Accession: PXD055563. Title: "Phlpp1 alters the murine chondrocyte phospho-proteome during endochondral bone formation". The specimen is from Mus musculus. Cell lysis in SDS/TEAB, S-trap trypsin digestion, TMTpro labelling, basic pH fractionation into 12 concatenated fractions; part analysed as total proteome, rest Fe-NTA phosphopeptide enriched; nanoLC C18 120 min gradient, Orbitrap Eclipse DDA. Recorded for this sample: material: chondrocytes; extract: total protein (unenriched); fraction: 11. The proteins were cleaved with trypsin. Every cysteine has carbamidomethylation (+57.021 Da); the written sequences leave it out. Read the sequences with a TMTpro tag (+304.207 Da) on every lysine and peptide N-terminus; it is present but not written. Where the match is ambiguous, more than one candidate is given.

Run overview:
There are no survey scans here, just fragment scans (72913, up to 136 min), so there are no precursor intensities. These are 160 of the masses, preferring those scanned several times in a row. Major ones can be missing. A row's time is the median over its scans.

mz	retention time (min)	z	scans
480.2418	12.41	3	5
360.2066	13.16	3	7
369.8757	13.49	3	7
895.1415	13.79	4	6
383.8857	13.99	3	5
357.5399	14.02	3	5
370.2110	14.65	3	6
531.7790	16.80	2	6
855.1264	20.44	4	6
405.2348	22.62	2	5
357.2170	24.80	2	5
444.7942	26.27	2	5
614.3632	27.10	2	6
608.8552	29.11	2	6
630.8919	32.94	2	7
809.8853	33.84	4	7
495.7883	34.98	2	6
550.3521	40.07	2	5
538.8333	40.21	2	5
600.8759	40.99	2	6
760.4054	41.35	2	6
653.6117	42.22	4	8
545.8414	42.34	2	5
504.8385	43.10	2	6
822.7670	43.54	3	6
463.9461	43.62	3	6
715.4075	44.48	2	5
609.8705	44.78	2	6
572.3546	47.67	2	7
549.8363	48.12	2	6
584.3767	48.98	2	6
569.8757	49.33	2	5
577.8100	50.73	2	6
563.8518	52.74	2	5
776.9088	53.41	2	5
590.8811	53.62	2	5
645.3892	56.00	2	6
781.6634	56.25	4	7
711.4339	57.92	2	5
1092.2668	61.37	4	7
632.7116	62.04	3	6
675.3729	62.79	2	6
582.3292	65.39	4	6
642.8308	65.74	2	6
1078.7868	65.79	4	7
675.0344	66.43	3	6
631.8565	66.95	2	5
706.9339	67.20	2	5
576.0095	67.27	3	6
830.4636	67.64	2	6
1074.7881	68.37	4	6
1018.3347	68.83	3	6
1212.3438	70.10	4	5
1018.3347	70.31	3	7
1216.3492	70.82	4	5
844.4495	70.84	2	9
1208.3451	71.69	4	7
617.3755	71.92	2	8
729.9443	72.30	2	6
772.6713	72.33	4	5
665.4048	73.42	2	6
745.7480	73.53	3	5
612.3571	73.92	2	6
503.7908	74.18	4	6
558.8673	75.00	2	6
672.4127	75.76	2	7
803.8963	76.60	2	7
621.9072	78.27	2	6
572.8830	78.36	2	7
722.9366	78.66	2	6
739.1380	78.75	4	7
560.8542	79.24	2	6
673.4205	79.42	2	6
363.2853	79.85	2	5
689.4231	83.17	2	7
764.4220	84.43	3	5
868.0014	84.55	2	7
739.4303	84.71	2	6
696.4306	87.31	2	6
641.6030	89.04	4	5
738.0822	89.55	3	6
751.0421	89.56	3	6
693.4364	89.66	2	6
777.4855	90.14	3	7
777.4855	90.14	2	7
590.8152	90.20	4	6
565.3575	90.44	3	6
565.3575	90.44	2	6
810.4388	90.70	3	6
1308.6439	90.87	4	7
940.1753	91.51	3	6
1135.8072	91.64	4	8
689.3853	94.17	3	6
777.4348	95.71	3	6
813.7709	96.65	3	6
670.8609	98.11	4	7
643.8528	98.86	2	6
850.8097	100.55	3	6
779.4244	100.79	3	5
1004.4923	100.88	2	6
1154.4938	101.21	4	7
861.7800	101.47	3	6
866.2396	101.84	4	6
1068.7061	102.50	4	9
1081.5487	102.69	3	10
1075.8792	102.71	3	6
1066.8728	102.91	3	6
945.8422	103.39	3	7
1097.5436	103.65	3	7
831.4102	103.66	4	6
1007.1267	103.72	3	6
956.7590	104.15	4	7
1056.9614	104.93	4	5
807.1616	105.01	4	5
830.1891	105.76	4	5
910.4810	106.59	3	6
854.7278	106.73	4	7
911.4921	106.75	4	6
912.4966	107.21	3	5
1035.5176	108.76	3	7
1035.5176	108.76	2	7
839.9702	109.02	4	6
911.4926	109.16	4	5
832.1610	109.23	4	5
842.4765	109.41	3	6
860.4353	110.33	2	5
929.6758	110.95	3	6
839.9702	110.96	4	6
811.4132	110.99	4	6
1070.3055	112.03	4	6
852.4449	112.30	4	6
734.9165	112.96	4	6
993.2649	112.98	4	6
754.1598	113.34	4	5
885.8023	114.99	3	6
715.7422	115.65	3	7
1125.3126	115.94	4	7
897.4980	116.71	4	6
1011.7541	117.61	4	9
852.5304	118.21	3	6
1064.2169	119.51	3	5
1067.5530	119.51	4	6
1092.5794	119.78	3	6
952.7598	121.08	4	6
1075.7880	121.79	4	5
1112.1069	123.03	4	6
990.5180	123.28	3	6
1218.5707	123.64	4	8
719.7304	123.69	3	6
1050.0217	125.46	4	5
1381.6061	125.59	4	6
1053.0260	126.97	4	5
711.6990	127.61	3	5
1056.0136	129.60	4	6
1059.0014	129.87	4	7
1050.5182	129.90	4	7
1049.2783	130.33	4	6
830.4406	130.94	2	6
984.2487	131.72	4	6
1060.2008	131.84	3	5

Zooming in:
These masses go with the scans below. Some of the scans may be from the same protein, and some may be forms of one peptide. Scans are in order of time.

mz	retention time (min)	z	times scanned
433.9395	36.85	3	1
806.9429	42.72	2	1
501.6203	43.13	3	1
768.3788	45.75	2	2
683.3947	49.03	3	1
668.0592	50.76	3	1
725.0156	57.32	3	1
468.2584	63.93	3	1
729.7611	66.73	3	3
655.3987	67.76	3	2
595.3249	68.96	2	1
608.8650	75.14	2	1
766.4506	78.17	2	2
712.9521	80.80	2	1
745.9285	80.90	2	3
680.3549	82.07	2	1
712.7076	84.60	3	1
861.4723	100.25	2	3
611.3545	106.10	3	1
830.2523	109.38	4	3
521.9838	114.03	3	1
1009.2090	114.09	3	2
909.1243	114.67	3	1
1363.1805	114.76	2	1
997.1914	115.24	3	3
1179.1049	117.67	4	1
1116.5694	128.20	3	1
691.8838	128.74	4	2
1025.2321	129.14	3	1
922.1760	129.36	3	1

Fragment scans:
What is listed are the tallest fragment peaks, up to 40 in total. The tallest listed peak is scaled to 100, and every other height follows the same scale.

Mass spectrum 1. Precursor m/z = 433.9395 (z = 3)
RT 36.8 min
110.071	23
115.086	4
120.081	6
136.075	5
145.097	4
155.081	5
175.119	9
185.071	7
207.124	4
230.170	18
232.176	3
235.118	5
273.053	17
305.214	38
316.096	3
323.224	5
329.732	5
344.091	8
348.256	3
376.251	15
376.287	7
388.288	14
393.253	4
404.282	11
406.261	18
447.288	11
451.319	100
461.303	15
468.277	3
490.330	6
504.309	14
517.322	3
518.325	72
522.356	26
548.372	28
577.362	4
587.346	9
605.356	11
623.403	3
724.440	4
Fragment matches:
| m/z | ion |
|---|---|
| 305.214 | whole tag |
| 348.256 | a1 |
| 376.251 | b1 |
| 447.288 | b2 |
| 451.319 | y1 |
| 504.309 | b3 |
| 522.356 | y2 |
| 577.362 | a4 |
| 587.346 | b4-H2O |
| 605.356 | b4 |
| 623.403 | y3 |
Proposed sequence: AAGTATAK with an M+1 precursor (moderate) or VGGPHPK (very weak)
Another sequence also explains some of the peaks.
From: Histone H1.4 (H1-4, P43274), if the peptide is right

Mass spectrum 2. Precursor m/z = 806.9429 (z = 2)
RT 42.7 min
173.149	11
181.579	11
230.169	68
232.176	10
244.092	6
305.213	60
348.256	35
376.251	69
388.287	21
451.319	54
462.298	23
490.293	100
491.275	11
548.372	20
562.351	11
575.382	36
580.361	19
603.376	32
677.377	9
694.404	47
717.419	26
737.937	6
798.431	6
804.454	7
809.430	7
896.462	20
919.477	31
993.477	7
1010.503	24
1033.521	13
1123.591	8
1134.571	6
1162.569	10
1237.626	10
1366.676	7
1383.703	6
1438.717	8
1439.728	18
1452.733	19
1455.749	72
Fragment matches:
| m/z | ion |
|---|---|
| 244.092 | int NE |
| 305.213 | whole tag |
| 348.256 | a1 |
| 376.251 | b1 |
| 451.319 | y1 |
| 462.298 | a2 |
| 490.293 | b2 |
| 562.351 | y2-H2O |
| 575.382 | a3 |
| 580.361 | y2 |
| 603.376 | b3 |
| 677.377 | y3-NH3 |
| 694.404 | y3 |
| 717.419 | b4 |
| 798.431 | precursor-NH3^2 |
| 804.454 | b5 |
| 809.430 | y4 |
| 896.462 | y5 |
| 919.477 | b6 |
| 993.477 | y6-NH3 |
| 1010.503 | y6 |
| 1033.521 | b7 |
| 1123.591 | y7 |
| 1134.571 | a8 |
| 1162.569 | b8 |
| 1237.626 | y8 |
Proposed sequence: ANINSDNEK (very strong)
From: ATP-dependent DNA/RNA helicase DHX36 (Dhx36, Q8VHK9)

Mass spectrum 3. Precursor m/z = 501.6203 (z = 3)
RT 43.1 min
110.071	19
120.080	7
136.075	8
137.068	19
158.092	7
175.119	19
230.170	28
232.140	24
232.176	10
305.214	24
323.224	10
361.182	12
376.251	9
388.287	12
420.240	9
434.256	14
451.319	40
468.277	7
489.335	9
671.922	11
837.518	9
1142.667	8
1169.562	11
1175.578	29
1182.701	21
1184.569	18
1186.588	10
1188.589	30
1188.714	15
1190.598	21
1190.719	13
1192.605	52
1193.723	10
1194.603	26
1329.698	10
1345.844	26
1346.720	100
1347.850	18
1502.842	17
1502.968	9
Fragment matches:
| m/z | ion |
|---|---|
| 120.080 | imm(F) |
| 158.092 | y1-NH3 |
| 175.119 | y1 |
| 232.140 | y2 |
| 305.214 | whole tag |
| 361.182 | y3 |
| 434.256 | b1 |
| 1142.667 | b4 |
| 1502.842 | precursor |
Proposed sequence: EFKEEGR (strong)
From: Coiled-coil domain-containing protein 93 (Ccdc93, Q7TQK5)

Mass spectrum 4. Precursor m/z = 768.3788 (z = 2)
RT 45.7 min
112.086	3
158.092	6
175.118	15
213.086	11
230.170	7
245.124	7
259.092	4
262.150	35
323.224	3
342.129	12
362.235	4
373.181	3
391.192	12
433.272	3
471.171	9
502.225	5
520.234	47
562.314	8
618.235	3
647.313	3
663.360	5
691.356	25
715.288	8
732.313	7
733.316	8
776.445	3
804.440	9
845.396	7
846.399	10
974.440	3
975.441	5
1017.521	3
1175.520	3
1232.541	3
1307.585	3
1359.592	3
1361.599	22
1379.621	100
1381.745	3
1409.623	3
Fragment matches:
| m/z | ion |
|---|---|
| 112.086 | imm(R-NH3) |
| 158.092 | y1-NH3 |
| 175.118 | y1 |
| 213.086 | int PD |
| 245.124 | y2-NH3 |
| 259.092 | int EE |
| 262.150 | y2 |
| 342.129 | int PDE |
| 362.235 | b1 |
| 373.181 | y3-H2O |
| 391.192 | y3 |
| 433.272 | b2 |
| 471.171 | int PDEE |
| 502.225 | y4-H2O |
| 520.234 | y4 |
| 562.314 | b3 |
| 618.235 | y5-NH3 |
| 663.360 | a4 |
| 691.356 | b4 |
| 715.288 | y6-NH3 |
| 732.313 | y6 |
| 776.445 | a5 |
| 804.440 | b5 |
| 845.396 | y7 |
| 974.440 | y8 |
Proposed sequence: GAEELPDEESR (very strong)
From: Coiled-coil domain-containing protein 93 (Ccdc93, Q7TQK5)

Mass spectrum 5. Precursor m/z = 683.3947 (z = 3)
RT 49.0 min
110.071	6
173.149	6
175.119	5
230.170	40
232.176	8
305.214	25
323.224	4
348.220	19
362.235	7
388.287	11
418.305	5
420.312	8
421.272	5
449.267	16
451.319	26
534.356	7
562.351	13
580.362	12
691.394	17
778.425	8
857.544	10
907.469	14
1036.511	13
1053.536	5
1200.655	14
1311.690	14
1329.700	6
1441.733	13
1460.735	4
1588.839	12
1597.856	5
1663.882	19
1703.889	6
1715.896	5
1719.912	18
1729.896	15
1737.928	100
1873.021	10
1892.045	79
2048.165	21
Fragment matches:
| m/z | ion |
|---|---|
| 305.214 | whole tag |
| 362.235 | b1 |
| 421.272 | a2 |
| 449.267 | b2 |
| 451.319 | y1 |
| 534.356 | a3 |
| 562.351 | b3 |
| 580.362 | y2 |
| 691.394 | b4 |
| 778.425 | b5 |
| 907.469 | b6 |
| 1036.511 | b7 |
| 1597.856 | b9 |
| 2048.165 | precursor |
Proposed sequence: GSIESEEKEK (very strong)
From: Arginyl-tRNA--protein transferase 1 (Ate1, Q9Z2A5)

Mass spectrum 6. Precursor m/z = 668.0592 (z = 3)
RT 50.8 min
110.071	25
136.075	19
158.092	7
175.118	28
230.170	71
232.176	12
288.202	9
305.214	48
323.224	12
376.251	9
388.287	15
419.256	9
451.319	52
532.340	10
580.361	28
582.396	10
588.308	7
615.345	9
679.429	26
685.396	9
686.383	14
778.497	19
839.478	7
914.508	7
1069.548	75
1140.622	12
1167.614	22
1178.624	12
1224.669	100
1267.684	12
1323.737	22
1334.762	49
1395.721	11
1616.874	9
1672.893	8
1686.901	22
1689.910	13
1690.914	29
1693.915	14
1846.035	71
Fragment matches:
| m/z | ion |
|---|---|
| 305.214 | whole tag |
| 451.319 | y1 |
| 580.361 | y2 |
| 679.429 | y3 |
| 778.497 | y4 |
| 1224.669 | b5 |
| 1323.737 | b6 |
Proposed sequence: KEENDVVEK (very strong)
From: Sorting nexin-8 (Snx8, Q8CFD4)

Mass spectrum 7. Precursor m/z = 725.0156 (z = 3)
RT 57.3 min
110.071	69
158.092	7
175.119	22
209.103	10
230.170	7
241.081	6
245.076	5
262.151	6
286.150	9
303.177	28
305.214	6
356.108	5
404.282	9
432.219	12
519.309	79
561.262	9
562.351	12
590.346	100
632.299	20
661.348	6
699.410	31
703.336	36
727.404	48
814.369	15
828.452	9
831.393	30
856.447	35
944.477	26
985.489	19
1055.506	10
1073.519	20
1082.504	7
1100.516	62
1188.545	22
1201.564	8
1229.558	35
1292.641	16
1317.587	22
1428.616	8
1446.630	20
Fragment matches:
| m/z | ion |
|---|---|
| 110.071 | imm(H) |
| 158.092 | y1-NH3 |
| 175.119 | y1 |
| 209.103 | int AH |
| 245.076 | int ED |
| 286.150 | y2-NH3 |
| 303.177 | y2 |
| 305.214 | whole tag |
| 404.282 | b1 |
| 432.219 | y3 |
| 519.309 | b2 |
| 561.262 | y4 |
| 562.351 | a3 |
| 590.346 | b3 |
| 632.299 | y5 |
| 699.410 | a4 |
| 703.336 | y6 |
| 727.404 | b4 |
| 814.369 | y7-NH3 |
| 828.452 | a5 |
| 831.393 | y7 |
| 856.447 | b5 |
| 944.477 | y8 |
| 985.489 | b6 |
| 1055.506 | y9-H2O |
| 1073.519 | y9 |
| 1082.504 | b7-H2O |
| 1100.516 | b7 |
| 1188.545 | y10 |
| 1201.564 | a8 |
| 1229.558 | b8 |
| 1317.587 | y11 |
| 1428.616 | y12-H2O |
| 1446.630 | y12 |
Proposed sequence: VDAHEEDELQAAEEQR (very strong)
From: Coiled-coil domain-containing protein 93 (Ccdc93, Q7TQK5)

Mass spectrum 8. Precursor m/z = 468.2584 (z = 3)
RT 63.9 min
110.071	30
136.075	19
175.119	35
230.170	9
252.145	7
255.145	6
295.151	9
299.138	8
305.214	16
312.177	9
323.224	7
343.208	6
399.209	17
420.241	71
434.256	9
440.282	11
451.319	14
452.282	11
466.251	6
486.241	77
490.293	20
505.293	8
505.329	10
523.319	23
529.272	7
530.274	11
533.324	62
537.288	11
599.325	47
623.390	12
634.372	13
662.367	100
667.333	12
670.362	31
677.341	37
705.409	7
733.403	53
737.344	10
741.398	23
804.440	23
Fragment matches:
| m/z | ion |
|---|---|
| 110.071 | imm(H) |
| 175.119 | y1 |
| 295.151 | y2-NH3 |
| 305.214 | whole tag |
| 312.177 | y2 |
| 399.209 | y3 |
| 420.241 | b1 |
| 486.241 | y4 |
| 505.329 | a2 |
| 533.324 | b2 |
| 599.325 | y5 |
| 634.372 | a3 |
| 662.367 | b3 |
| 670.362 | y6 |
| 705.409 | a4 |
| 733.403 | b4 |
| 741.398 | y7 |
| 804.440 | b5 |
Proposed sequence: DLEAALSSHR (very strong)
From: Prolyl 3-hydroxylase 2 (P3h2, Q8CG71)

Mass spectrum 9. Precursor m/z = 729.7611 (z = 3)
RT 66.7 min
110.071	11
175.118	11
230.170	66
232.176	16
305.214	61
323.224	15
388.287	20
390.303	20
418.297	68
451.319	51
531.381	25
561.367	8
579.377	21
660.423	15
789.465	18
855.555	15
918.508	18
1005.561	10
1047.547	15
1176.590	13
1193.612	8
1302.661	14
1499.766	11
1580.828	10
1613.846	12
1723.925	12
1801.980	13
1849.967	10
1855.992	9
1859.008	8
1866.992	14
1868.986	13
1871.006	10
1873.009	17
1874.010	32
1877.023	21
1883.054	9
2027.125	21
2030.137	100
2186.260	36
Fragment matches:
| m/z | ion |
|---|---|
| 305.214 | whole tag |
| 390.303 | a1 |
| 418.297 | b1 |
| 451.319 | y1 |
| 531.381 | b2 |
| 561.367 | y2-H2O |
| 579.377 | y2 |
| 660.423 | b3 |
| 789.465 | b4 |
| 918.508 | b5 |
| 1047.547 | b6 |
| 1176.590 | b7 |
Proposed sequence: LIEEEEEKQK (very strong)
From: Nucleolar protein 10 (Nol10, Q5RJG1)

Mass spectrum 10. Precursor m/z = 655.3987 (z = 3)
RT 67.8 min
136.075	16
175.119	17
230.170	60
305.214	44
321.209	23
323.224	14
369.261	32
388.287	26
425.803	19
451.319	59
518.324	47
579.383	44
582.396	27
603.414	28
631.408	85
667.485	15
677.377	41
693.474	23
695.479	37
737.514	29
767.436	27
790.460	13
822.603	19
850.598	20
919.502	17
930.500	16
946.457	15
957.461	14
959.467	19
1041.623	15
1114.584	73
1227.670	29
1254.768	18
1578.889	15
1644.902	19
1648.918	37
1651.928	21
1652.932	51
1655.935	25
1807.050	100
Fragment matches:
| m/z | ion |
|---|---|
| 136.075 | imm(Y) |
| 305.214 | whole tag |
| 369.261 | b1^2 |
| 425.803 | b2^2 |
| 451.319 | y1 |
| 579.383 | y2 |
| 737.514 | b1 |
| 767.436 | y4 |
| 822.603 | a2 |
| 850.598 | b2 |
| 930.500 | y5 |
| 1114.584 | y7 |
| 1227.670 | y8 |
| 1254.768 | b6 |
Proposed sequence: KLPSYGMQK (very strong)
From: ATP-dependent DNA/RNA helicase DHX36 (Dhx36, Q8VHK9)

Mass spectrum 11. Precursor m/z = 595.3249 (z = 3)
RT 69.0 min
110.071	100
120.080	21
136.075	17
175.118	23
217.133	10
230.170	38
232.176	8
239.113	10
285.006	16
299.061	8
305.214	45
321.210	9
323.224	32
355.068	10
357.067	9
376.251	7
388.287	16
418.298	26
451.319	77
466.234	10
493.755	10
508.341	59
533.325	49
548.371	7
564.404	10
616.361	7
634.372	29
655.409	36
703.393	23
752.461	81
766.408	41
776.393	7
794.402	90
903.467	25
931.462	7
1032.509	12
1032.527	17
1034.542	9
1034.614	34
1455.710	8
Fragment matches:
| m/z | ion |
|---|---|
| 110.071 | imm(H) |
| 120.080 | imm(F) |
| 239.113 | int HT |
| 305.214 | whole tag |
| 418.298 | b1 |
| 451.319 | y1 |
| 466.234 | b5^2 |
| 508.341 | y2 |
| 533.325 | b2 |
| 616.361 | b3-H2O |
| 634.372 | b3 |
| 655.409 | y3 |
| 752.461 | y4 |
| 766.408 | a4 |
| 776.393 | b4-H2O |
| 794.402 | b4 |
| 903.467 | a5 |
| 931.462 | b5 |
| 1032.509 | b6 |
Proposed sequence: LDTCHTPFGK (very strong)
From: DNA mismatch repair protein Msh6 (Msh6, P54276)

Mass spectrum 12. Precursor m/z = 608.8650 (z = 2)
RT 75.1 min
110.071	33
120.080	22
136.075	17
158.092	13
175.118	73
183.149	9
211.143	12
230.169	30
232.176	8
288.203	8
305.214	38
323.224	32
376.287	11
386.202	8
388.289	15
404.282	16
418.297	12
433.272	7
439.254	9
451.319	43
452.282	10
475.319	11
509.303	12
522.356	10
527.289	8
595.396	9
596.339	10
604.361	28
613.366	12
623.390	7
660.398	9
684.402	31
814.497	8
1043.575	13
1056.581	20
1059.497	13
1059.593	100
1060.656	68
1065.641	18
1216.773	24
Fragment matches:
| m/z | ion |
|---|---|
| 158.092 | y1-NH3 |
| 175.118 | y1 |
| 305.214 | whole tag |
| 376.287 | a1 |
| 386.202 | y3-NH3 |
| 404.282 | b1 |
| 439.254 | int PLLD |
| 596.339 | y5-NH3 |
| 604.361 | b3 |
| 613.366 | y5 |
| 684.402 | y6 |
| 814.497 | b5 |
Proposed sequence: VEAPLLDR (very strong)
From: Prolyl 3-hydroxylase 2 (P3h2, Q8CG71)

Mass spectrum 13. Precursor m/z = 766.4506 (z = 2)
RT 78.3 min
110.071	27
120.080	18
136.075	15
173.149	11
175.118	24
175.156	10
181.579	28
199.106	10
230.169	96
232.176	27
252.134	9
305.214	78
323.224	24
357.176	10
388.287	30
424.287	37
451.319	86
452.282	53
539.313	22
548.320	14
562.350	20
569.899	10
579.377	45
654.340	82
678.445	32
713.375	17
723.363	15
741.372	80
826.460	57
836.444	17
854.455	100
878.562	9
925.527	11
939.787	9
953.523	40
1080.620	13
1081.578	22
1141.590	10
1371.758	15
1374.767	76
Fragment matches:
| m/z | ion |
|---|---|
| 120.080 | imm(F) |
| 305.214 | whole tag |
| 424.287 | a1 |
| 451.319 | y1 |
| 452.282 | b1 |
| 539.313 | b2 |
| 562.350 | y2-NH3 |
| 579.377 | y2 |
| 654.340 | b3 |
| 678.445 | y3 |
| 713.375 | a4 |
| 723.363 | b4-H2O |
| 741.372 | b4 |
| 826.460 | a5 |
| 836.444 | b5-H2O |
| 854.455 | b5 |
| 878.562 | y5 |
| 925.527 | a6 |
| 953.523 | b6 |
| 1080.620 | y7 |
| 1081.578 | b7 |
Proposed sequence: FSDSLVQK (very strong)
From: DNA mismatch repair protein Msh6 (Msh6, P54276)

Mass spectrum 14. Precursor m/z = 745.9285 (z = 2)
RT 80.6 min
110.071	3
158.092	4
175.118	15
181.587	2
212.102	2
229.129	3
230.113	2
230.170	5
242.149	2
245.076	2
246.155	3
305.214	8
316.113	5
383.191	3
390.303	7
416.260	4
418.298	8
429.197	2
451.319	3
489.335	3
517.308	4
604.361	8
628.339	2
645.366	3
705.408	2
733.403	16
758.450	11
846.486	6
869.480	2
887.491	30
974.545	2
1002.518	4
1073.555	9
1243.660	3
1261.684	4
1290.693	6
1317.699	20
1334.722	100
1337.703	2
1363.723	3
Fragment matches:
| m/z | ion |
|---|---|
| 158.092 | y1-NH3 |
| 175.118 | y1 |
| 212.102 | int QT-H2O |
| 229.129 | y2-NH3 |
| 230.113 | int QT |
| 242.149 | int IQ |
| 245.076 | int DE |
| 246.155 | y2 |
| 305.214 | whole tag |
| 316.113 | int ADE |
| 390.303 | a1 |
| 416.260 | y4 |
| 418.298 | b1 |
| 429.197 | int ADEI |
| 489.335 | b2 |
| 517.308 | y5 |
| 604.361 | b3 |
| 628.339 | y6-NH3 |
| 645.366 | y6 |
| 705.408 | a4 |
| 733.403 | b4 |
| 758.450 | y7 |
| 846.486 | b5 |
| 869.480 | y8-H2O |
| 887.491 | y8 |
| 974.545 | b6 |
| 1002.518 | y9 |
| 1073.555 | y10 |
Proposed sequence: IADEIQTGLAR (very strong)
From: Ornithine aminotransferase, mitochondrial (Oat, P29758)

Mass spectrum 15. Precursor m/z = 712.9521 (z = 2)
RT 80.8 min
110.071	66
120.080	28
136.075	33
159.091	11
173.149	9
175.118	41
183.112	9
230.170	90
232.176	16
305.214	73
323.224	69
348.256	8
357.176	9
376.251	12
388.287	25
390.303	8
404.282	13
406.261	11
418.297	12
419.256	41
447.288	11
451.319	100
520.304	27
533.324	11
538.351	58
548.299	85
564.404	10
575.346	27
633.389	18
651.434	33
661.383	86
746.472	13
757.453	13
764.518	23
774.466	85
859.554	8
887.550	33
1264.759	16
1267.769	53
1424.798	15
Fragment matches:
| m/z | ion |
|---|---|
| 305.214 | whole tag |
| 419.256 | b1 |
| 451.319 | y1 |
| 520.304 | a2 |
| 538.351 | y2 |
| 548.299 | b2 |
| 633.389 | a3 |
| 651.434 | y3 |
| 661.383 | b3 |
| 746.472 | a4 |
| 764.518 | y4 |
| 774.466 | b4 |
| 859.554 | a5 |
| 887.550 | b5 |
Proposed sequence: NELLLSK (very strong)
From: Coiled-coil domain-containing protein 93 (Ccdc93, Q7TQK5)

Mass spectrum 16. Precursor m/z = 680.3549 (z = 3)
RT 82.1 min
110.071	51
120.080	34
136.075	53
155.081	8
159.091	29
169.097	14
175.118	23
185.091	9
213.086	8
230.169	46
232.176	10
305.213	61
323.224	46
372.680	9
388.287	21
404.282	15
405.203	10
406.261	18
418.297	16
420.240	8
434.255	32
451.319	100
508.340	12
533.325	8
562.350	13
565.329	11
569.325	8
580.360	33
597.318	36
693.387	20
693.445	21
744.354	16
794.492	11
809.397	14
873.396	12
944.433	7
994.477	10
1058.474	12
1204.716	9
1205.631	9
Fragment matches:
| m/z | ion |
|---|---|
| 136.075 | imm(Y) |
| 159.091 | imm(W) |
| 305.213 | whole tag |
| 406.261 | a1 |
| 434.255 | b1 |
| 451.319 | y1 |
| 562.350 | y2-H2O |
| 569.325 | a2 |
| 580.360 | y2 |
| 597.318 | b2 |
| 693.445 | y3 |
| 744.354 | b3 |
| 794.492 | y4 |
| 809.397 | b4-CH4SO |
| 873.396 | b4 |
| 944.433 | b5 |
| 994.477 | b6-CH4SO |
| 1058.474 | b6 |
Proposed sequence: EYM(+15.99)EANWTLEK with an M+1 precursor (very strong)
From: Nuclear pore complex protein Nup107 (Nup107, Q8BH74)

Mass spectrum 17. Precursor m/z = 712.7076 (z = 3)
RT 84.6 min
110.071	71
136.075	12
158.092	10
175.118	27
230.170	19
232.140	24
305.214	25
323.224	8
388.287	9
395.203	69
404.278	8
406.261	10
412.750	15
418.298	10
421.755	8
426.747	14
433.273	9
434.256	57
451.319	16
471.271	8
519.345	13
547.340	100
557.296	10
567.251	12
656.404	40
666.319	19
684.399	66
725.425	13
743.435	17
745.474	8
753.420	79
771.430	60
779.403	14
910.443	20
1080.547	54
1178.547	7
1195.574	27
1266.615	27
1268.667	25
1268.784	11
Fragment matches:
| m/z | ion |
|---|---|
| 110.071 | imm(H) |
| 136.075 | imm(Y) |
| 158.092 | y1-NH3 |
| 175.118 | y1 |
| 305.214 | whole tag |
| 395.203 | y3 |
| 406.261 | a1 |
| 426.747 | b5-H2O^2 |
| 434.256 | b1 |
| 471.271 | b6^2 |
| 519.345 | a2 |
| 547.340 | b2 |
| 557.296 | b8^2 |
| 567.251 | y5 |
| 656.404 | a3 |
| 666.319 | y6 |
| 684.399 | b3 |
| 743.435 | a4 |
| 753.420 | b4-H2O |
| 771.430 | b4 |
| 779.403 | y7 |
| 910.443 | y8 |
| 1080.547 | y10 |
| 1178.547 | y11-NH3 |
| 1195.574 | y11 |
| 1266.615 | y12 |
Proposed sequence: ELHSVAN(+0.98)GIMLVGDGYR (very strong)
From: Prolyl 3-hydroxylase 2 (P3h2, Q8CG71)

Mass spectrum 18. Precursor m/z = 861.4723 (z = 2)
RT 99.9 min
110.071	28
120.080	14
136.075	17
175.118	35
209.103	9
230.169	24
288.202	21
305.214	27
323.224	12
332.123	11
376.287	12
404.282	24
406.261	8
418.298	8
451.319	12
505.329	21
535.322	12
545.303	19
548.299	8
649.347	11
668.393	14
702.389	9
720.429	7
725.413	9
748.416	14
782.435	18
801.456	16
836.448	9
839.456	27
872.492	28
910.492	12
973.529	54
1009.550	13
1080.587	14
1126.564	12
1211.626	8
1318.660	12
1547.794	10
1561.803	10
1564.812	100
Fragment matches:
| m/z | ion |
|---|---|
| 175.118 | y1 |
| 288.202 | y2 |
| 305.214 | whole tag |
| 376.287 | a1 |
| 404.282 | b1 |
| 535.322 | b2 |
| 545.303 | y4 |
| 836.448 | b5 |
| 973.529 | y8 |
| 1318.660 | y11 |
Proposed sequence: VMVDSLVEQEIR (very strong)
From: Nuclear pore complex protein Nup107 (Nup107, Q8BH74)

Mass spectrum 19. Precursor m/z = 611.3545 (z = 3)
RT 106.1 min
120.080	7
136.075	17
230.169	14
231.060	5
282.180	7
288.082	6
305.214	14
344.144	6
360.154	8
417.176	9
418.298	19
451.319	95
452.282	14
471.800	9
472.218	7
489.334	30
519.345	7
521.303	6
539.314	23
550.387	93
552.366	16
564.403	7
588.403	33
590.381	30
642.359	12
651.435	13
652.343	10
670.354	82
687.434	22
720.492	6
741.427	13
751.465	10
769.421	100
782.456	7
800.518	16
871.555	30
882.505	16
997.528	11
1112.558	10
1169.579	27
Fragment matches:
| m/z | ion |
|---|---|
| 120.080 | imm(F) |
| 231.060 | int DN(+0.98) |
| 288.082 | int DN(+0.98)G |
| 305.214 | whole tag |
| 344.144 | int IDN(+0.98) |
| 451.319 | y1 |
| 452.282 | b1 |
| 521.303 | b2-H2O |
| 539.314 | b2 |
| 550.387 | y2 |
| 642.359 | a3 |
| 652.343 | b3-H2O |
| 670.354 | b3 |
| 720.492 | y4 |
| 741.427 | a4 |
| 769.421 | b4 |
| 882.505 | b5 |
| 997.528 | b6 |
| 1112.558 | b7 |
| 1169.579 | b8 |
Proposed sequence: FSMVIDN(+0.98)GIVK (very strong)
From: Peroxiredoxin-5, mitochondrial (Prdx5, P99029)

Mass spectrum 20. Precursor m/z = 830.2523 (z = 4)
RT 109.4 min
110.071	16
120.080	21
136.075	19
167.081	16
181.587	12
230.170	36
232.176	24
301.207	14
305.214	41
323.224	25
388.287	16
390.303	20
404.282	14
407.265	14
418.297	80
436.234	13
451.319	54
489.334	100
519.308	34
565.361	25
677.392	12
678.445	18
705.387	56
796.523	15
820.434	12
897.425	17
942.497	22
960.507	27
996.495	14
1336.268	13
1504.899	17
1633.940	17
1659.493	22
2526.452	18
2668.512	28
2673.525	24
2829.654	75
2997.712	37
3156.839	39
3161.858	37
Fragment matches:
| m/z | ion |
|---|---|
| 305.214 | whole tag |
| 390.303 | a1 |
| 407.265 | int PPLV |
| 418.297 | b1 |
| 451.319 | y1 |
| 489.334 | b2 |
| 565.361 | y2 |
| 678.445 | y3 |
| 796.523 | b5 |
| 1504.899 | y10 |
| 1633.940 | y11 |
| 1659.493 | precursor^2 |
| 2829.654 | y19 |
Proposed sequence: LAPPLVIKEDEIRESVEIINK (strong)
From: Ornithine aminotransferase, mitochondrial (Oat, P29758)

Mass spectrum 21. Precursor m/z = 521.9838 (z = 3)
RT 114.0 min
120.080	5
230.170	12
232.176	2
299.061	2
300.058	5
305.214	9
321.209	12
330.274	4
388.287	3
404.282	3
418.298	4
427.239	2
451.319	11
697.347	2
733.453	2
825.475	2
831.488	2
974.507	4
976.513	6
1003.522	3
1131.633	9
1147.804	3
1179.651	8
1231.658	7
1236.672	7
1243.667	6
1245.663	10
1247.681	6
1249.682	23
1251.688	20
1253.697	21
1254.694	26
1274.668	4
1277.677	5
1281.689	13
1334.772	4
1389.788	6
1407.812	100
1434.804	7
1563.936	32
Fragment matches: no ion series assigned
Proposed sequence: no peptide assigned

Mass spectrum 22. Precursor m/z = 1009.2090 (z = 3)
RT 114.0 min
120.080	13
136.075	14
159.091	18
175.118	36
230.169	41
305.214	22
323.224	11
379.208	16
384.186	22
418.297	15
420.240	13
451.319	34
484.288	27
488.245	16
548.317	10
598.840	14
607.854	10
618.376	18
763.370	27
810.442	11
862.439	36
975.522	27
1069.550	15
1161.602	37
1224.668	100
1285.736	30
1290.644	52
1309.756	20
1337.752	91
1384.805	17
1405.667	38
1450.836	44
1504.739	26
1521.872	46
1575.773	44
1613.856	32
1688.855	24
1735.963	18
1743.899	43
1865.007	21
Fragment matches:
| m/z | ion |
|---|---|
| 120.080 | imm(F) |
| 159.091 | imm(W) |
| 175.118 | y1 |
| 305.214 | whole tag |
| 384.186 | y3-NH3 |
| 420.240 | b1 |
| 484.288 | b3^2 |
| 488.245 | y4 |
| 548.317 | b4^2 |
| 763.370 | y6 |
| 862.439 | y7 |
| 975.522 | y8 |
| 1161.602 | y9 |
| 1224.668 | b5 |
| 1290.644 | y10 |
| 1309.756 | a6 |
| 1337.752 | b6 |
| 1405.667 | y11 |
| 1450.836 | b7 |
| 1504.739 | y12 |
| 1521.872 | b8 |
| 1575.773 | y13 |
| 1688.855 | y14 |
| 1735.963 | b10 |
| 1865.007 | b11 |
Proposed sequence: DKDQEIIAVDEWIVFQSPER (very strong)
From: ATP-dependent DNA/RNA helicase DHX36 (Dhx36, Q8VHK9)

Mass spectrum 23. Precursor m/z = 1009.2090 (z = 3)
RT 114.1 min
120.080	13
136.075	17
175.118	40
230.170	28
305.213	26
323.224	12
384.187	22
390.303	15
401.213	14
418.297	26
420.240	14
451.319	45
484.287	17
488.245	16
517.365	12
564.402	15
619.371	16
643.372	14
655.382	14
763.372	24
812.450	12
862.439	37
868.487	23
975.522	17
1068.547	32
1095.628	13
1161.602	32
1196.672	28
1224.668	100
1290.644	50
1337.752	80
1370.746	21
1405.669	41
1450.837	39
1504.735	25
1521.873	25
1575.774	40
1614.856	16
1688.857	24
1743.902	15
Same precursor as scan 22 and at about the same time. Recurring here: that scan's y7, y8, y9, y10, y11, y12, y13 and y14.
Fragment matches:
| m/z | ion |
|---|---|
| 120.080 | imm(F) |
| 175.118 | y1 |
| 305.213 | whole tag |
| 384.187 | y3-NH3 |
| 401.213 | y3 |
| 420.240 | b1 |
| 484.287 | b3^2 |
| 488.245 | y4 |
| 763.372 | y6 |
| 862.439 | y7 |
| 868.487 | b10^2 |
| 975.522 | y8 |
| 1095.628 | b4 |
| 1161.602 | y9 |
| 1196.672 | a5 |
| 1224.668 | b5 |
| 1290.644 | y10 |
| 1337.752 | b6 |
| 1405.669 | y11 |
| 1450.837 | b7 |
| 1504.735 | y12 |
| 1521.873 | b8 |
| 1575.774 | y13 |
| 1688.857 | y14 |
Proposed sequence: DKDQEIIAVDEWIVFQSPER (very strong)
From: ATP-dependent DNA/RNA helicase DHX36 (Dhx36, Q8VHK9)

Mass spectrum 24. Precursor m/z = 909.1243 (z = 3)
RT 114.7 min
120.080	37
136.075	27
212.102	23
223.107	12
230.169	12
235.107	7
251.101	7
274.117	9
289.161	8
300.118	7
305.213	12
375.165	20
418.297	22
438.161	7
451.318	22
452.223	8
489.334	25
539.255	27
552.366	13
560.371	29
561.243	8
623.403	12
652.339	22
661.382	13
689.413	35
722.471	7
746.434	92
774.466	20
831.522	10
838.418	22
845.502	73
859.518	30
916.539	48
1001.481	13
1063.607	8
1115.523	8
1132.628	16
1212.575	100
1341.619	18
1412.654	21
Fragment matches:
| m/z | ion |
|---|---|
| 120.080 | imm(F) |
| 136.075 | imm(Y) |
| 212.102 | int PN |
| 223.107 | int SY-CO |
| 235.107 | int FS |
| 251.101 | int SY |
| 289.161 | y3 |
| 305.213 | whole tag |
| 375.165 | int PNY |
| 418.297 | b1 |
| 452.223 | y4 |
| 489.334 | b2 |
| 539.255 | y5 |
| 560.371 | b3 |
| 561.243 | int PNYW |
| 652.339 | y6 |
| 689.413 | b4 |
| 746.434 | b5 |
| 831.522 | a6 |
| 838.418 | y7 |
| 859.518 | b6 |
| 916.539 | b7 |
| 1001.481 | y8 |
| 1063.607 | b8 |
| 1115.523 | y9 |
| 1132.628 | b9-H2O |
| 1212.575 | y10 |
| 1341.619 | y11 |
| 1412.654 | y12 |
Proposed sequence: LAAEGLGFSYAEPNYWISYGGR (very strong)
From: Prolyl 3-hydroxylase 2 (P3h2, Q8CG71)

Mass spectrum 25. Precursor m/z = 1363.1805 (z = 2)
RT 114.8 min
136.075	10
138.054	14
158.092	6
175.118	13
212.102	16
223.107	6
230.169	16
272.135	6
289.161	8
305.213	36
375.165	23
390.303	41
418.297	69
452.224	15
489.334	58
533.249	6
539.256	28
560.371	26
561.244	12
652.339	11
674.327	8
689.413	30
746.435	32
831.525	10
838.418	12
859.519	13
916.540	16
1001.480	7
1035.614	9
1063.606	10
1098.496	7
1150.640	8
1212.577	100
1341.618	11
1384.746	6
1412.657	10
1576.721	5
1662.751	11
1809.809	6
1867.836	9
Same neutral mass as scan 24, at another charge and at about the same time. The peaks in common include scan 24's y4, y5, y6, y7, y8, y10, y11 and y12.
Fragment matches:
| m/z | ion |
|---|---|
| 136.075 | imm(Y) |
| 158.092 | y1-NH3 |
| 175.118 | y1 |
| 212.102 | int PN |
| 272.135 | y3-NH3 |
| 289.161 | y3 |
| 305.213 | whole tag |
| 375.165 | int PNY |
| 390.303 | a1 |
| 418.297 | b1 |
| 452.224 | y4 |
| 489.334 | b2 |
| 539.256 | y5 |
| 560.371 | b3 |
| 561.244 | int PNYW |
| 652.339 | y6 |
| 674.327 | int PNYWI |
| 689.413 | b4 |
| 746.435 | b5 |
| 831.525 | a6 |
| 838.418 | y7 |
| 859.519 | b6 |
| 916.540 | b7 |
| 1001.480 | y8 |
| 1035.614 | a8 |
| 1063.606 | b8 |
| 1098.496 | y9-NH3 |
| 1150.640 | b9 |
| 1212.577 | y10 |
| 1341.618 | y11 |
| 1384.746 | b11 |
| 1412.657 | y12 |
| 1662.751 | y14 |
| 1809.809 | y15 |
Proposed sequence: LAAEGLGFSYAEPNYWISYGGR (very strong)
From: Prolyl 3-hydroxylase 2 (P3h2, Q8CG71)

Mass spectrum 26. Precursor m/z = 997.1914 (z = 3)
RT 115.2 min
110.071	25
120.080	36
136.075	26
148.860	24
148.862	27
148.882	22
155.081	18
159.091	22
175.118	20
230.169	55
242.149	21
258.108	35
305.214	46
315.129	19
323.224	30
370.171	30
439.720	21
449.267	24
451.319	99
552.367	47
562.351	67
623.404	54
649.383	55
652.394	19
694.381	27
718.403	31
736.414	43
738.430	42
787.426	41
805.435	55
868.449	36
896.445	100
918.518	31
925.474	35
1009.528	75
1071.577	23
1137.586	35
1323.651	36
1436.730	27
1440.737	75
Fragment matches:
| m/z | ion |
|---|---|
| 120.080 | imm(F) |
| 155.081 | int PG |
| 159.091 | imm(W) |
| 242.149 | int LQ |
| 258.108 | int QE |
| 305.214 | whole tag |
| 315.129 | int QEG |
| 370.171 | int PGSQ |
| 449.267 | b2 |
| 451.319 | y1 |
| 552.367 | y2 |
| 562.351 | b3 |
| 623.404 | y3 |
| 649.383 | b4 |
| 718.403 | b5-H2O |
| 736.414 | b5 |
| 738.430 | y4 |
| 868.449 | a6 |
| 896.445 | b6 |
| 1009.528 | b7 |
| 1071.577 | y6 |
| 1137.586 | b8 |
| 1323.651 | b10 |
| 1436.730 | b11 |
| 1440.737 | y10 |
Proposed sequence: GSLSSCLQEGLIPGSQFWDATK (very strong)
From: DNA mismatch repair protein Msh6 (Msh6, P54276)

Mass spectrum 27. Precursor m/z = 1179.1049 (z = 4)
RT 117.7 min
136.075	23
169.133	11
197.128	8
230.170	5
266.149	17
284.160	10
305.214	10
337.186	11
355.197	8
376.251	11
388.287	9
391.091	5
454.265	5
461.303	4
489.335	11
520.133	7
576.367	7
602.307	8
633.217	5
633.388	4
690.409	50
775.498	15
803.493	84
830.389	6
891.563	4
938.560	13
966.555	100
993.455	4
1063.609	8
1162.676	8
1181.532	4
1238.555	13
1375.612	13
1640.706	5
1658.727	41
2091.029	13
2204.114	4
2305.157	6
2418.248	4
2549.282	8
Fragment matches:
| m/z | ion |
|---|---|
| 136.075 | imm(Y) |
| 169.133 | int PV-CO |
| 197.128 | int PV |
| 266.149 | int PVS-H2O |
| 284.160 | int PVS |
| 305.214 | whole tag |
| 355.197 | int PVSA |
| 376.251 | b1 |
| 391.091 | int CDD |
| 454.265 | int PVSAV |
| 489.335 | b2 |
| 520.133 | int CDDE |
| 576.367 | b3 |
| 602.307 | y5 |
| 633.388 | b4 |
| 690.409 | b5 |
| 775.498 | a6 |
| 803.493 | b6 |
| 830.389 | y8 |
| 938.560 | a7 |
| 966.555 | b7 |
| 993.455 | y9 |
| 1063.609 | b8 |
| 1162.676 | b9 |
| 1181.532 | y11 |
| 1238.555 | y12 |
| 1375.612 | y13 |
| 1640.706 | y16-H2O |
| 1658.727 | y16 |
| 2091.029 | y17 |
| 2204.114 | y18 |
| 2305.157 | y19 |
| 2418.248 | y20 |
| 2549.282 | y21 |
Proposed sequence: ALSGGLYPVSAVLCDDEIMLTIKPGEHGSTYGGNPLGCR (very strong)
From: Ornithine aminotransferase, mitochondrial (Oat, P29758)

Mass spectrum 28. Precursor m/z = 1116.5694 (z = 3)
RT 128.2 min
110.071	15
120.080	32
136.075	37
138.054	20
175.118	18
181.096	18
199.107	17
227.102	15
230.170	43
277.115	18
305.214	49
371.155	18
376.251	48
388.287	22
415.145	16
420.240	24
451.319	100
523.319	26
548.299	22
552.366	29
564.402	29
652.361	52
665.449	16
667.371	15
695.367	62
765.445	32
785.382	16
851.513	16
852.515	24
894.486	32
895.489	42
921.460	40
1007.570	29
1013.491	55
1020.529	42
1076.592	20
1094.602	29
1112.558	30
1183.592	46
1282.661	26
Fragment matches:
| m/z | ion |
|---|---|
| 120.080 | imm(F) |
| 136.075 | imm(Y) |
| 305.214 | whole tag |
| 420.240 | y4-H2O^2 |
| 451.319 | y1 |
| 785.382 | b4 |
| 1013.491 | b6 |
| 1112.558 | b7 |
Proposed sequence: MYGELDVLFLTDECDTVLAYENK with an M+1 precursor (weak) or YDPIPVCTSLFGDTSDTTSTGLAQRLAR with an M+1 precursor (very weak)
Another sequence also explains some of the peaks.
From: Putative E3 ubiquitin-protein ligase UBR7 (Ubr7, Q8BU04), if the peptide is right

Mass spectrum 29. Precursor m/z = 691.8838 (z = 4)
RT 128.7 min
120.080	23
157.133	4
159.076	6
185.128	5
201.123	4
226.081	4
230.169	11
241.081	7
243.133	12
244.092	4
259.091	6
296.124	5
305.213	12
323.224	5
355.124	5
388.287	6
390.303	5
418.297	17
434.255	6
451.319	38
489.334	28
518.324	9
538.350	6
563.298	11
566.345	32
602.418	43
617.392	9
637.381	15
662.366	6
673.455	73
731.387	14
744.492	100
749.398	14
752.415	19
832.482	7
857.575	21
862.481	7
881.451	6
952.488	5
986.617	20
Fragment matches:
| m/z | ion |
|---|---|
| 157.133 | int AI-CO |
| 185.128 | int AI |
| 226.081 | int EN-H2O |
| 241.081 | int EE-H2O |
| 243.133 | int LE |
| 244.092 | int EN |
| 259.091 | int EE |
| 305.213 | whole tag |
| 390.303 | a1 |
| 418.297 | b1 |
| 451.319 | y1 |
| 489.334 | b2 |
| 566.345 | y2 |
| 602.418 | b3 |
| 637.381 | y3 |
| 673.455 | b4 |
| 744.492 | b5 |
| 752.415 | y4 |
| 857.575 | b6 |
| 881.451 | y5 |
| 952.488 | y6 |
| 986.617 | b7 |
Proposed sequence: IAIAALEVLEEENLAEN(+0.98)ADK (very strong)
From: Ornithine aminotransferase, mitochondrial (Oat, P29758)

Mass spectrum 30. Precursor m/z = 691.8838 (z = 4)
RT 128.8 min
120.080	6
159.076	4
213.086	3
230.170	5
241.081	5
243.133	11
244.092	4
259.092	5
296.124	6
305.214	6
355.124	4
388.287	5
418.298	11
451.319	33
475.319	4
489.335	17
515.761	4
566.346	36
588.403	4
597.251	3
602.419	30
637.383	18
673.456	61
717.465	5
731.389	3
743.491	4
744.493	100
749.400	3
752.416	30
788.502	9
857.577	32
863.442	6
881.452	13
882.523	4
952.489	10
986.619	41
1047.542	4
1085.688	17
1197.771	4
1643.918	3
The same precursor as scan 29 and at about the same time. Shared peaks include scan 29's b6, b7, y1, y2, y3, y4, y5 and y6.
Fragment matches:
| m/z | ion |
|---|---|
| 241.081 | int EE-H2O |
| 243.133 | int LE |
| 244.092 | int EN |
| 259.092 | int EE |
| 305.214 | whole tag |
| 418.298 | b1 |
| 451.319 | y1 |
| 489.335 | b2 |
| 566.346 | y2 |
| 602.419 | b3 |
| 637.383 | y3 |
| 673.456 | b4 |
| 744.493 | b5 |
| 752.416 | y4 |
| 857.577 | b6 |
| 863.442 | y5-H2O |
| 881.452 | y5 |
| 952.489 | y6 |
| 986.619 | b7 |
| 1085.688 | b8 |
Proposed sequence: IAIAALEVLEEENLAEN(+0.98)ADK (very strong)
From: Ornithine aminotransferase, mitochondrial (Oat, P29758)

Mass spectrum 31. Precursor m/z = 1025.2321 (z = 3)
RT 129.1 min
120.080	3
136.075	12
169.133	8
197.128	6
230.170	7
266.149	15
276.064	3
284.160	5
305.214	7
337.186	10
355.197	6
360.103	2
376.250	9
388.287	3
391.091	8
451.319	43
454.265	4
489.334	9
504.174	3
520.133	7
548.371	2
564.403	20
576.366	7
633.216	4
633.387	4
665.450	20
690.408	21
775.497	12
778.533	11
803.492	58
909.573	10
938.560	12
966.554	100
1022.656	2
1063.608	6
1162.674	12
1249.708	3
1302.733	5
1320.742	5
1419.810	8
Compared with scan 27, the neutral mass is about 1639.72 Da lighter. Recurring here: scan 27's b2, b3, b4, b5, b6, b7, b8 and b9. Shifted by that mass: scan 27's y17 to 451.319 (y1 here), y18 to 564.403 (y2 here), y19 to 665.450 (y3 here), y20 to 778.533 (y4 here), y21 to 909.573 (y5 here).
Fragment matches:
| m/z | ion |
|---|---|
| 136.075 | imm(Y) |
| 169.133 | int PV-CO |
| 197.128 | int PV |
| 266.149 | int PVS-H2O |
| 276.064 | int CD |
| 284.160 | int PVS |
| 305.214 | whole tag |
| 355.197 | int PVSA |
| 360.103 | int DDE |
| 376.250 | b1 |
| 391.091 | int CDD |
| 451.319 | y1 |
| 454.265 | int PVSAV |
| 489.334 | b2 |
| 504.174 | int LCDD |
| 520.133 | int CDDE |
| 548.371 | a3 |
| 564.403 | y2 |
| 576.366 | b3 |
| 633.387 | b4 |
| 665.450 | y3 |
| 690.408 | b5 |
| 775.497 | a6 |
| 778.533 | y4 |
| 803.492 | b6 |
| 909.573 | y5 |
| 938.560 | a7 |
| 966.554 | b7 |
| 1022.656 | y6 |
| 1063.608 | b8 |
| 1162.674 | b9 |
| 1249.708 | b10 |
| 1302.733 | b11-H2O |
| 1320.742 | b11 |
| 1419.810 | b12 |
Proposed sequence: ALSGGLYPVSAVLCDDEIMLTIK (very strong)
From: Ornithine aminotransferase, mitochondrial (Oat, P29758)

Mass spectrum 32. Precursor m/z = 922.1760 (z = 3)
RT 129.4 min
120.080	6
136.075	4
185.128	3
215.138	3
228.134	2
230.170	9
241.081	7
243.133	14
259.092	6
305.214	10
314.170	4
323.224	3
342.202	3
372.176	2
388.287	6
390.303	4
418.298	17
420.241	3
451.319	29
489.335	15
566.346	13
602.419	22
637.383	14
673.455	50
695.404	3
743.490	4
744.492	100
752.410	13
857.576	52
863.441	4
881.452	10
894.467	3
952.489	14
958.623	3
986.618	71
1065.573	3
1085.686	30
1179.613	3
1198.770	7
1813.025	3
Same neutral mass as scan 29, in a different charge state. Recurring here: scan 29's b6, b7, y1, y2, y3, y4, y5 and y6.
Fragment matches:
| m/z | ion |
|---|---|
| 185.128 | int AI |
| 215.138 | int LE-CO |
| 228.134 | int NL |
| 241.081 | int EE-H2O |
| 243.133 | int LE |
| 259.092 | int EE |
| 305.214 | whole tag |
| 314.170 | int ALE |
| 342.202 | int LEV |
| 372.176 | int LEE |
| 390.303 | a1 |
| 418.298 | b1 |
| 451.319 | y1 |
| 489.335 | b2 |
| 566.346 | y2 |
| 602.419 | b3 |
| 637.383 | y3 |
| 673.455 | b4 |
| 744.492 | b5 |
| 752.410 | y4 |
| 857.576 | b6 |
| 863.441 | y5-H2O |
| 881.452 | y5 |
| 952.489 | y6 |
| 958.623 | a7 |
| 986.618 | b7 |
| 1065.573 | y7 |
| 1085.686 | b8 |
| 1179.613 | y8 |
| 1198.770 | b9 |
| 1813.025 | b14 |
Proposed sequence: IAIAALEVLEEENLAEN(+0.98)ADK (very strong)
From: Ornithine aminotransferase, mitochondrial (Oat, P29758)

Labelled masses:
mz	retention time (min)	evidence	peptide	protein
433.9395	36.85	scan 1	AAGTATAK with an M+1 precursor (uncertain)	H1-4, if the peptide is right
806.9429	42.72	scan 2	ANINSDNEK	Dhx36
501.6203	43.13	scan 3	EFKEEGR	Ccdc93
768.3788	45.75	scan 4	GAEELPDEESR	Ccdc93
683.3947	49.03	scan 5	GSIESEEKEK	Ate1
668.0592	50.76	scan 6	KEENDVVEK	Snx8
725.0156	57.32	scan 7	VDAHEEDELQAAEEQR	Ccdc93
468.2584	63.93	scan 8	DLEAALSSHR	P3h2
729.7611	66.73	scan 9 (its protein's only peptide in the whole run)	LIEEEEEKQK	Nol10 (rests on one peptide)
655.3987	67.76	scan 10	KLPSYGMQK	Dhx36
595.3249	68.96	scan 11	LDTCHTPFGK	Msh6
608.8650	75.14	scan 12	VEAPLLDR	P3h2
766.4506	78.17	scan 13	FSDSLVQK	Msh6
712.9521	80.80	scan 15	NELLLSK	Ccdc93
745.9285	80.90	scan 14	IADEIQTGLAR	Oat
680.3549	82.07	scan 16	EYM(+15.99)EANWTLEK with an M+1 precursor	Nup107
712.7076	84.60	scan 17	ELHSVAN(+0.98)GIMLVGDGYR	P3h2
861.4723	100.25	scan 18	VMVDSLVEQEIR	Nup107
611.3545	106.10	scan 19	FSMVIDN(+0.98)GIVK	Prdx5
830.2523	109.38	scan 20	LAPPLVIKEDEIRESVEIINK	Oat
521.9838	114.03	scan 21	unknown	-
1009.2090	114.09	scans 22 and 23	DKDQEIIAVDEWIVFQSPER	Dhx36
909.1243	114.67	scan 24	LAAEGLGFSYAEPNYWISYGGR	P3h2
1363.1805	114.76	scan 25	LAAEGLGFSYAEPNYWISYGGR	P3h2
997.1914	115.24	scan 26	GSLSSCLQEGLIPGSQFWDATK	Msh6
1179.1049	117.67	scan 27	ALSGGLYPVSAVLCDDEIMLTIKPGEHGSTYGGNPLGCR	Oat
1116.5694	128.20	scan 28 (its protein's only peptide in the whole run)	MYGELDVLFLTDECDTVLAYENK with an M+1 precursor (uncertain)	Ubr7, if the peptide is right (rests on one peptide)
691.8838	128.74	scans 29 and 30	IAIAALEVLEEENLAEN(+0.98)ADK	Oat
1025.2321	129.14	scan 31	ALSGGLYPVSAVLCDDEIMLTIK	Oat
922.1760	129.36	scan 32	IAIAALEVLEEENLAEN(+0.98)ADK	Oat

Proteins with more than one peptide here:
- Scans 2, 10, 22 and 23: 3 peptides of ATP-dependent DNA/RNA helicase DHX36 (Dhx36, Q8VHK9). These scans cover residues 199-207, 814-822 and 915-934 of its 1001 residues.
- Scans 3, 4, 7 and 15: 4 peptides of Coiled-coil domain-containing protein 93 (Ccdc93, Q7TQK5). These scans cover residues 187-197, 237-252, 609-615 and 617-623 of its 629 residues.
- Scans 8, 12, 17, 24 and 25: 4 peptides of Prolyl 3-hydroxylase 2 (P3h2, Q8CG71). These scans cover residues 64-73, 193-200, 379-400 and 473-489 of its 703 residues.
- Scans 11, 13 and 26: 3 peptides of DNA mismatch repair protein Msh6 (Msh6, P54276). These scans cover residues 468-475, 610-631 and 759-768 of its 1358 residues.
- Scans 14, 20, 27, 29, 30, 31 and 32: 5 peptides of Ornithine aminotransferase, mitochondrial (Oat, P29758). These scans cover residues 261-271, 293-351 and 414-434 of its 439 residues.
- Scans 16 and 18: 2 peptides of Nuclear pore complex protein Nup107 (Nup107, Q8BH74). These scans cover residues 456-467 and 482-492 of its 926 residues.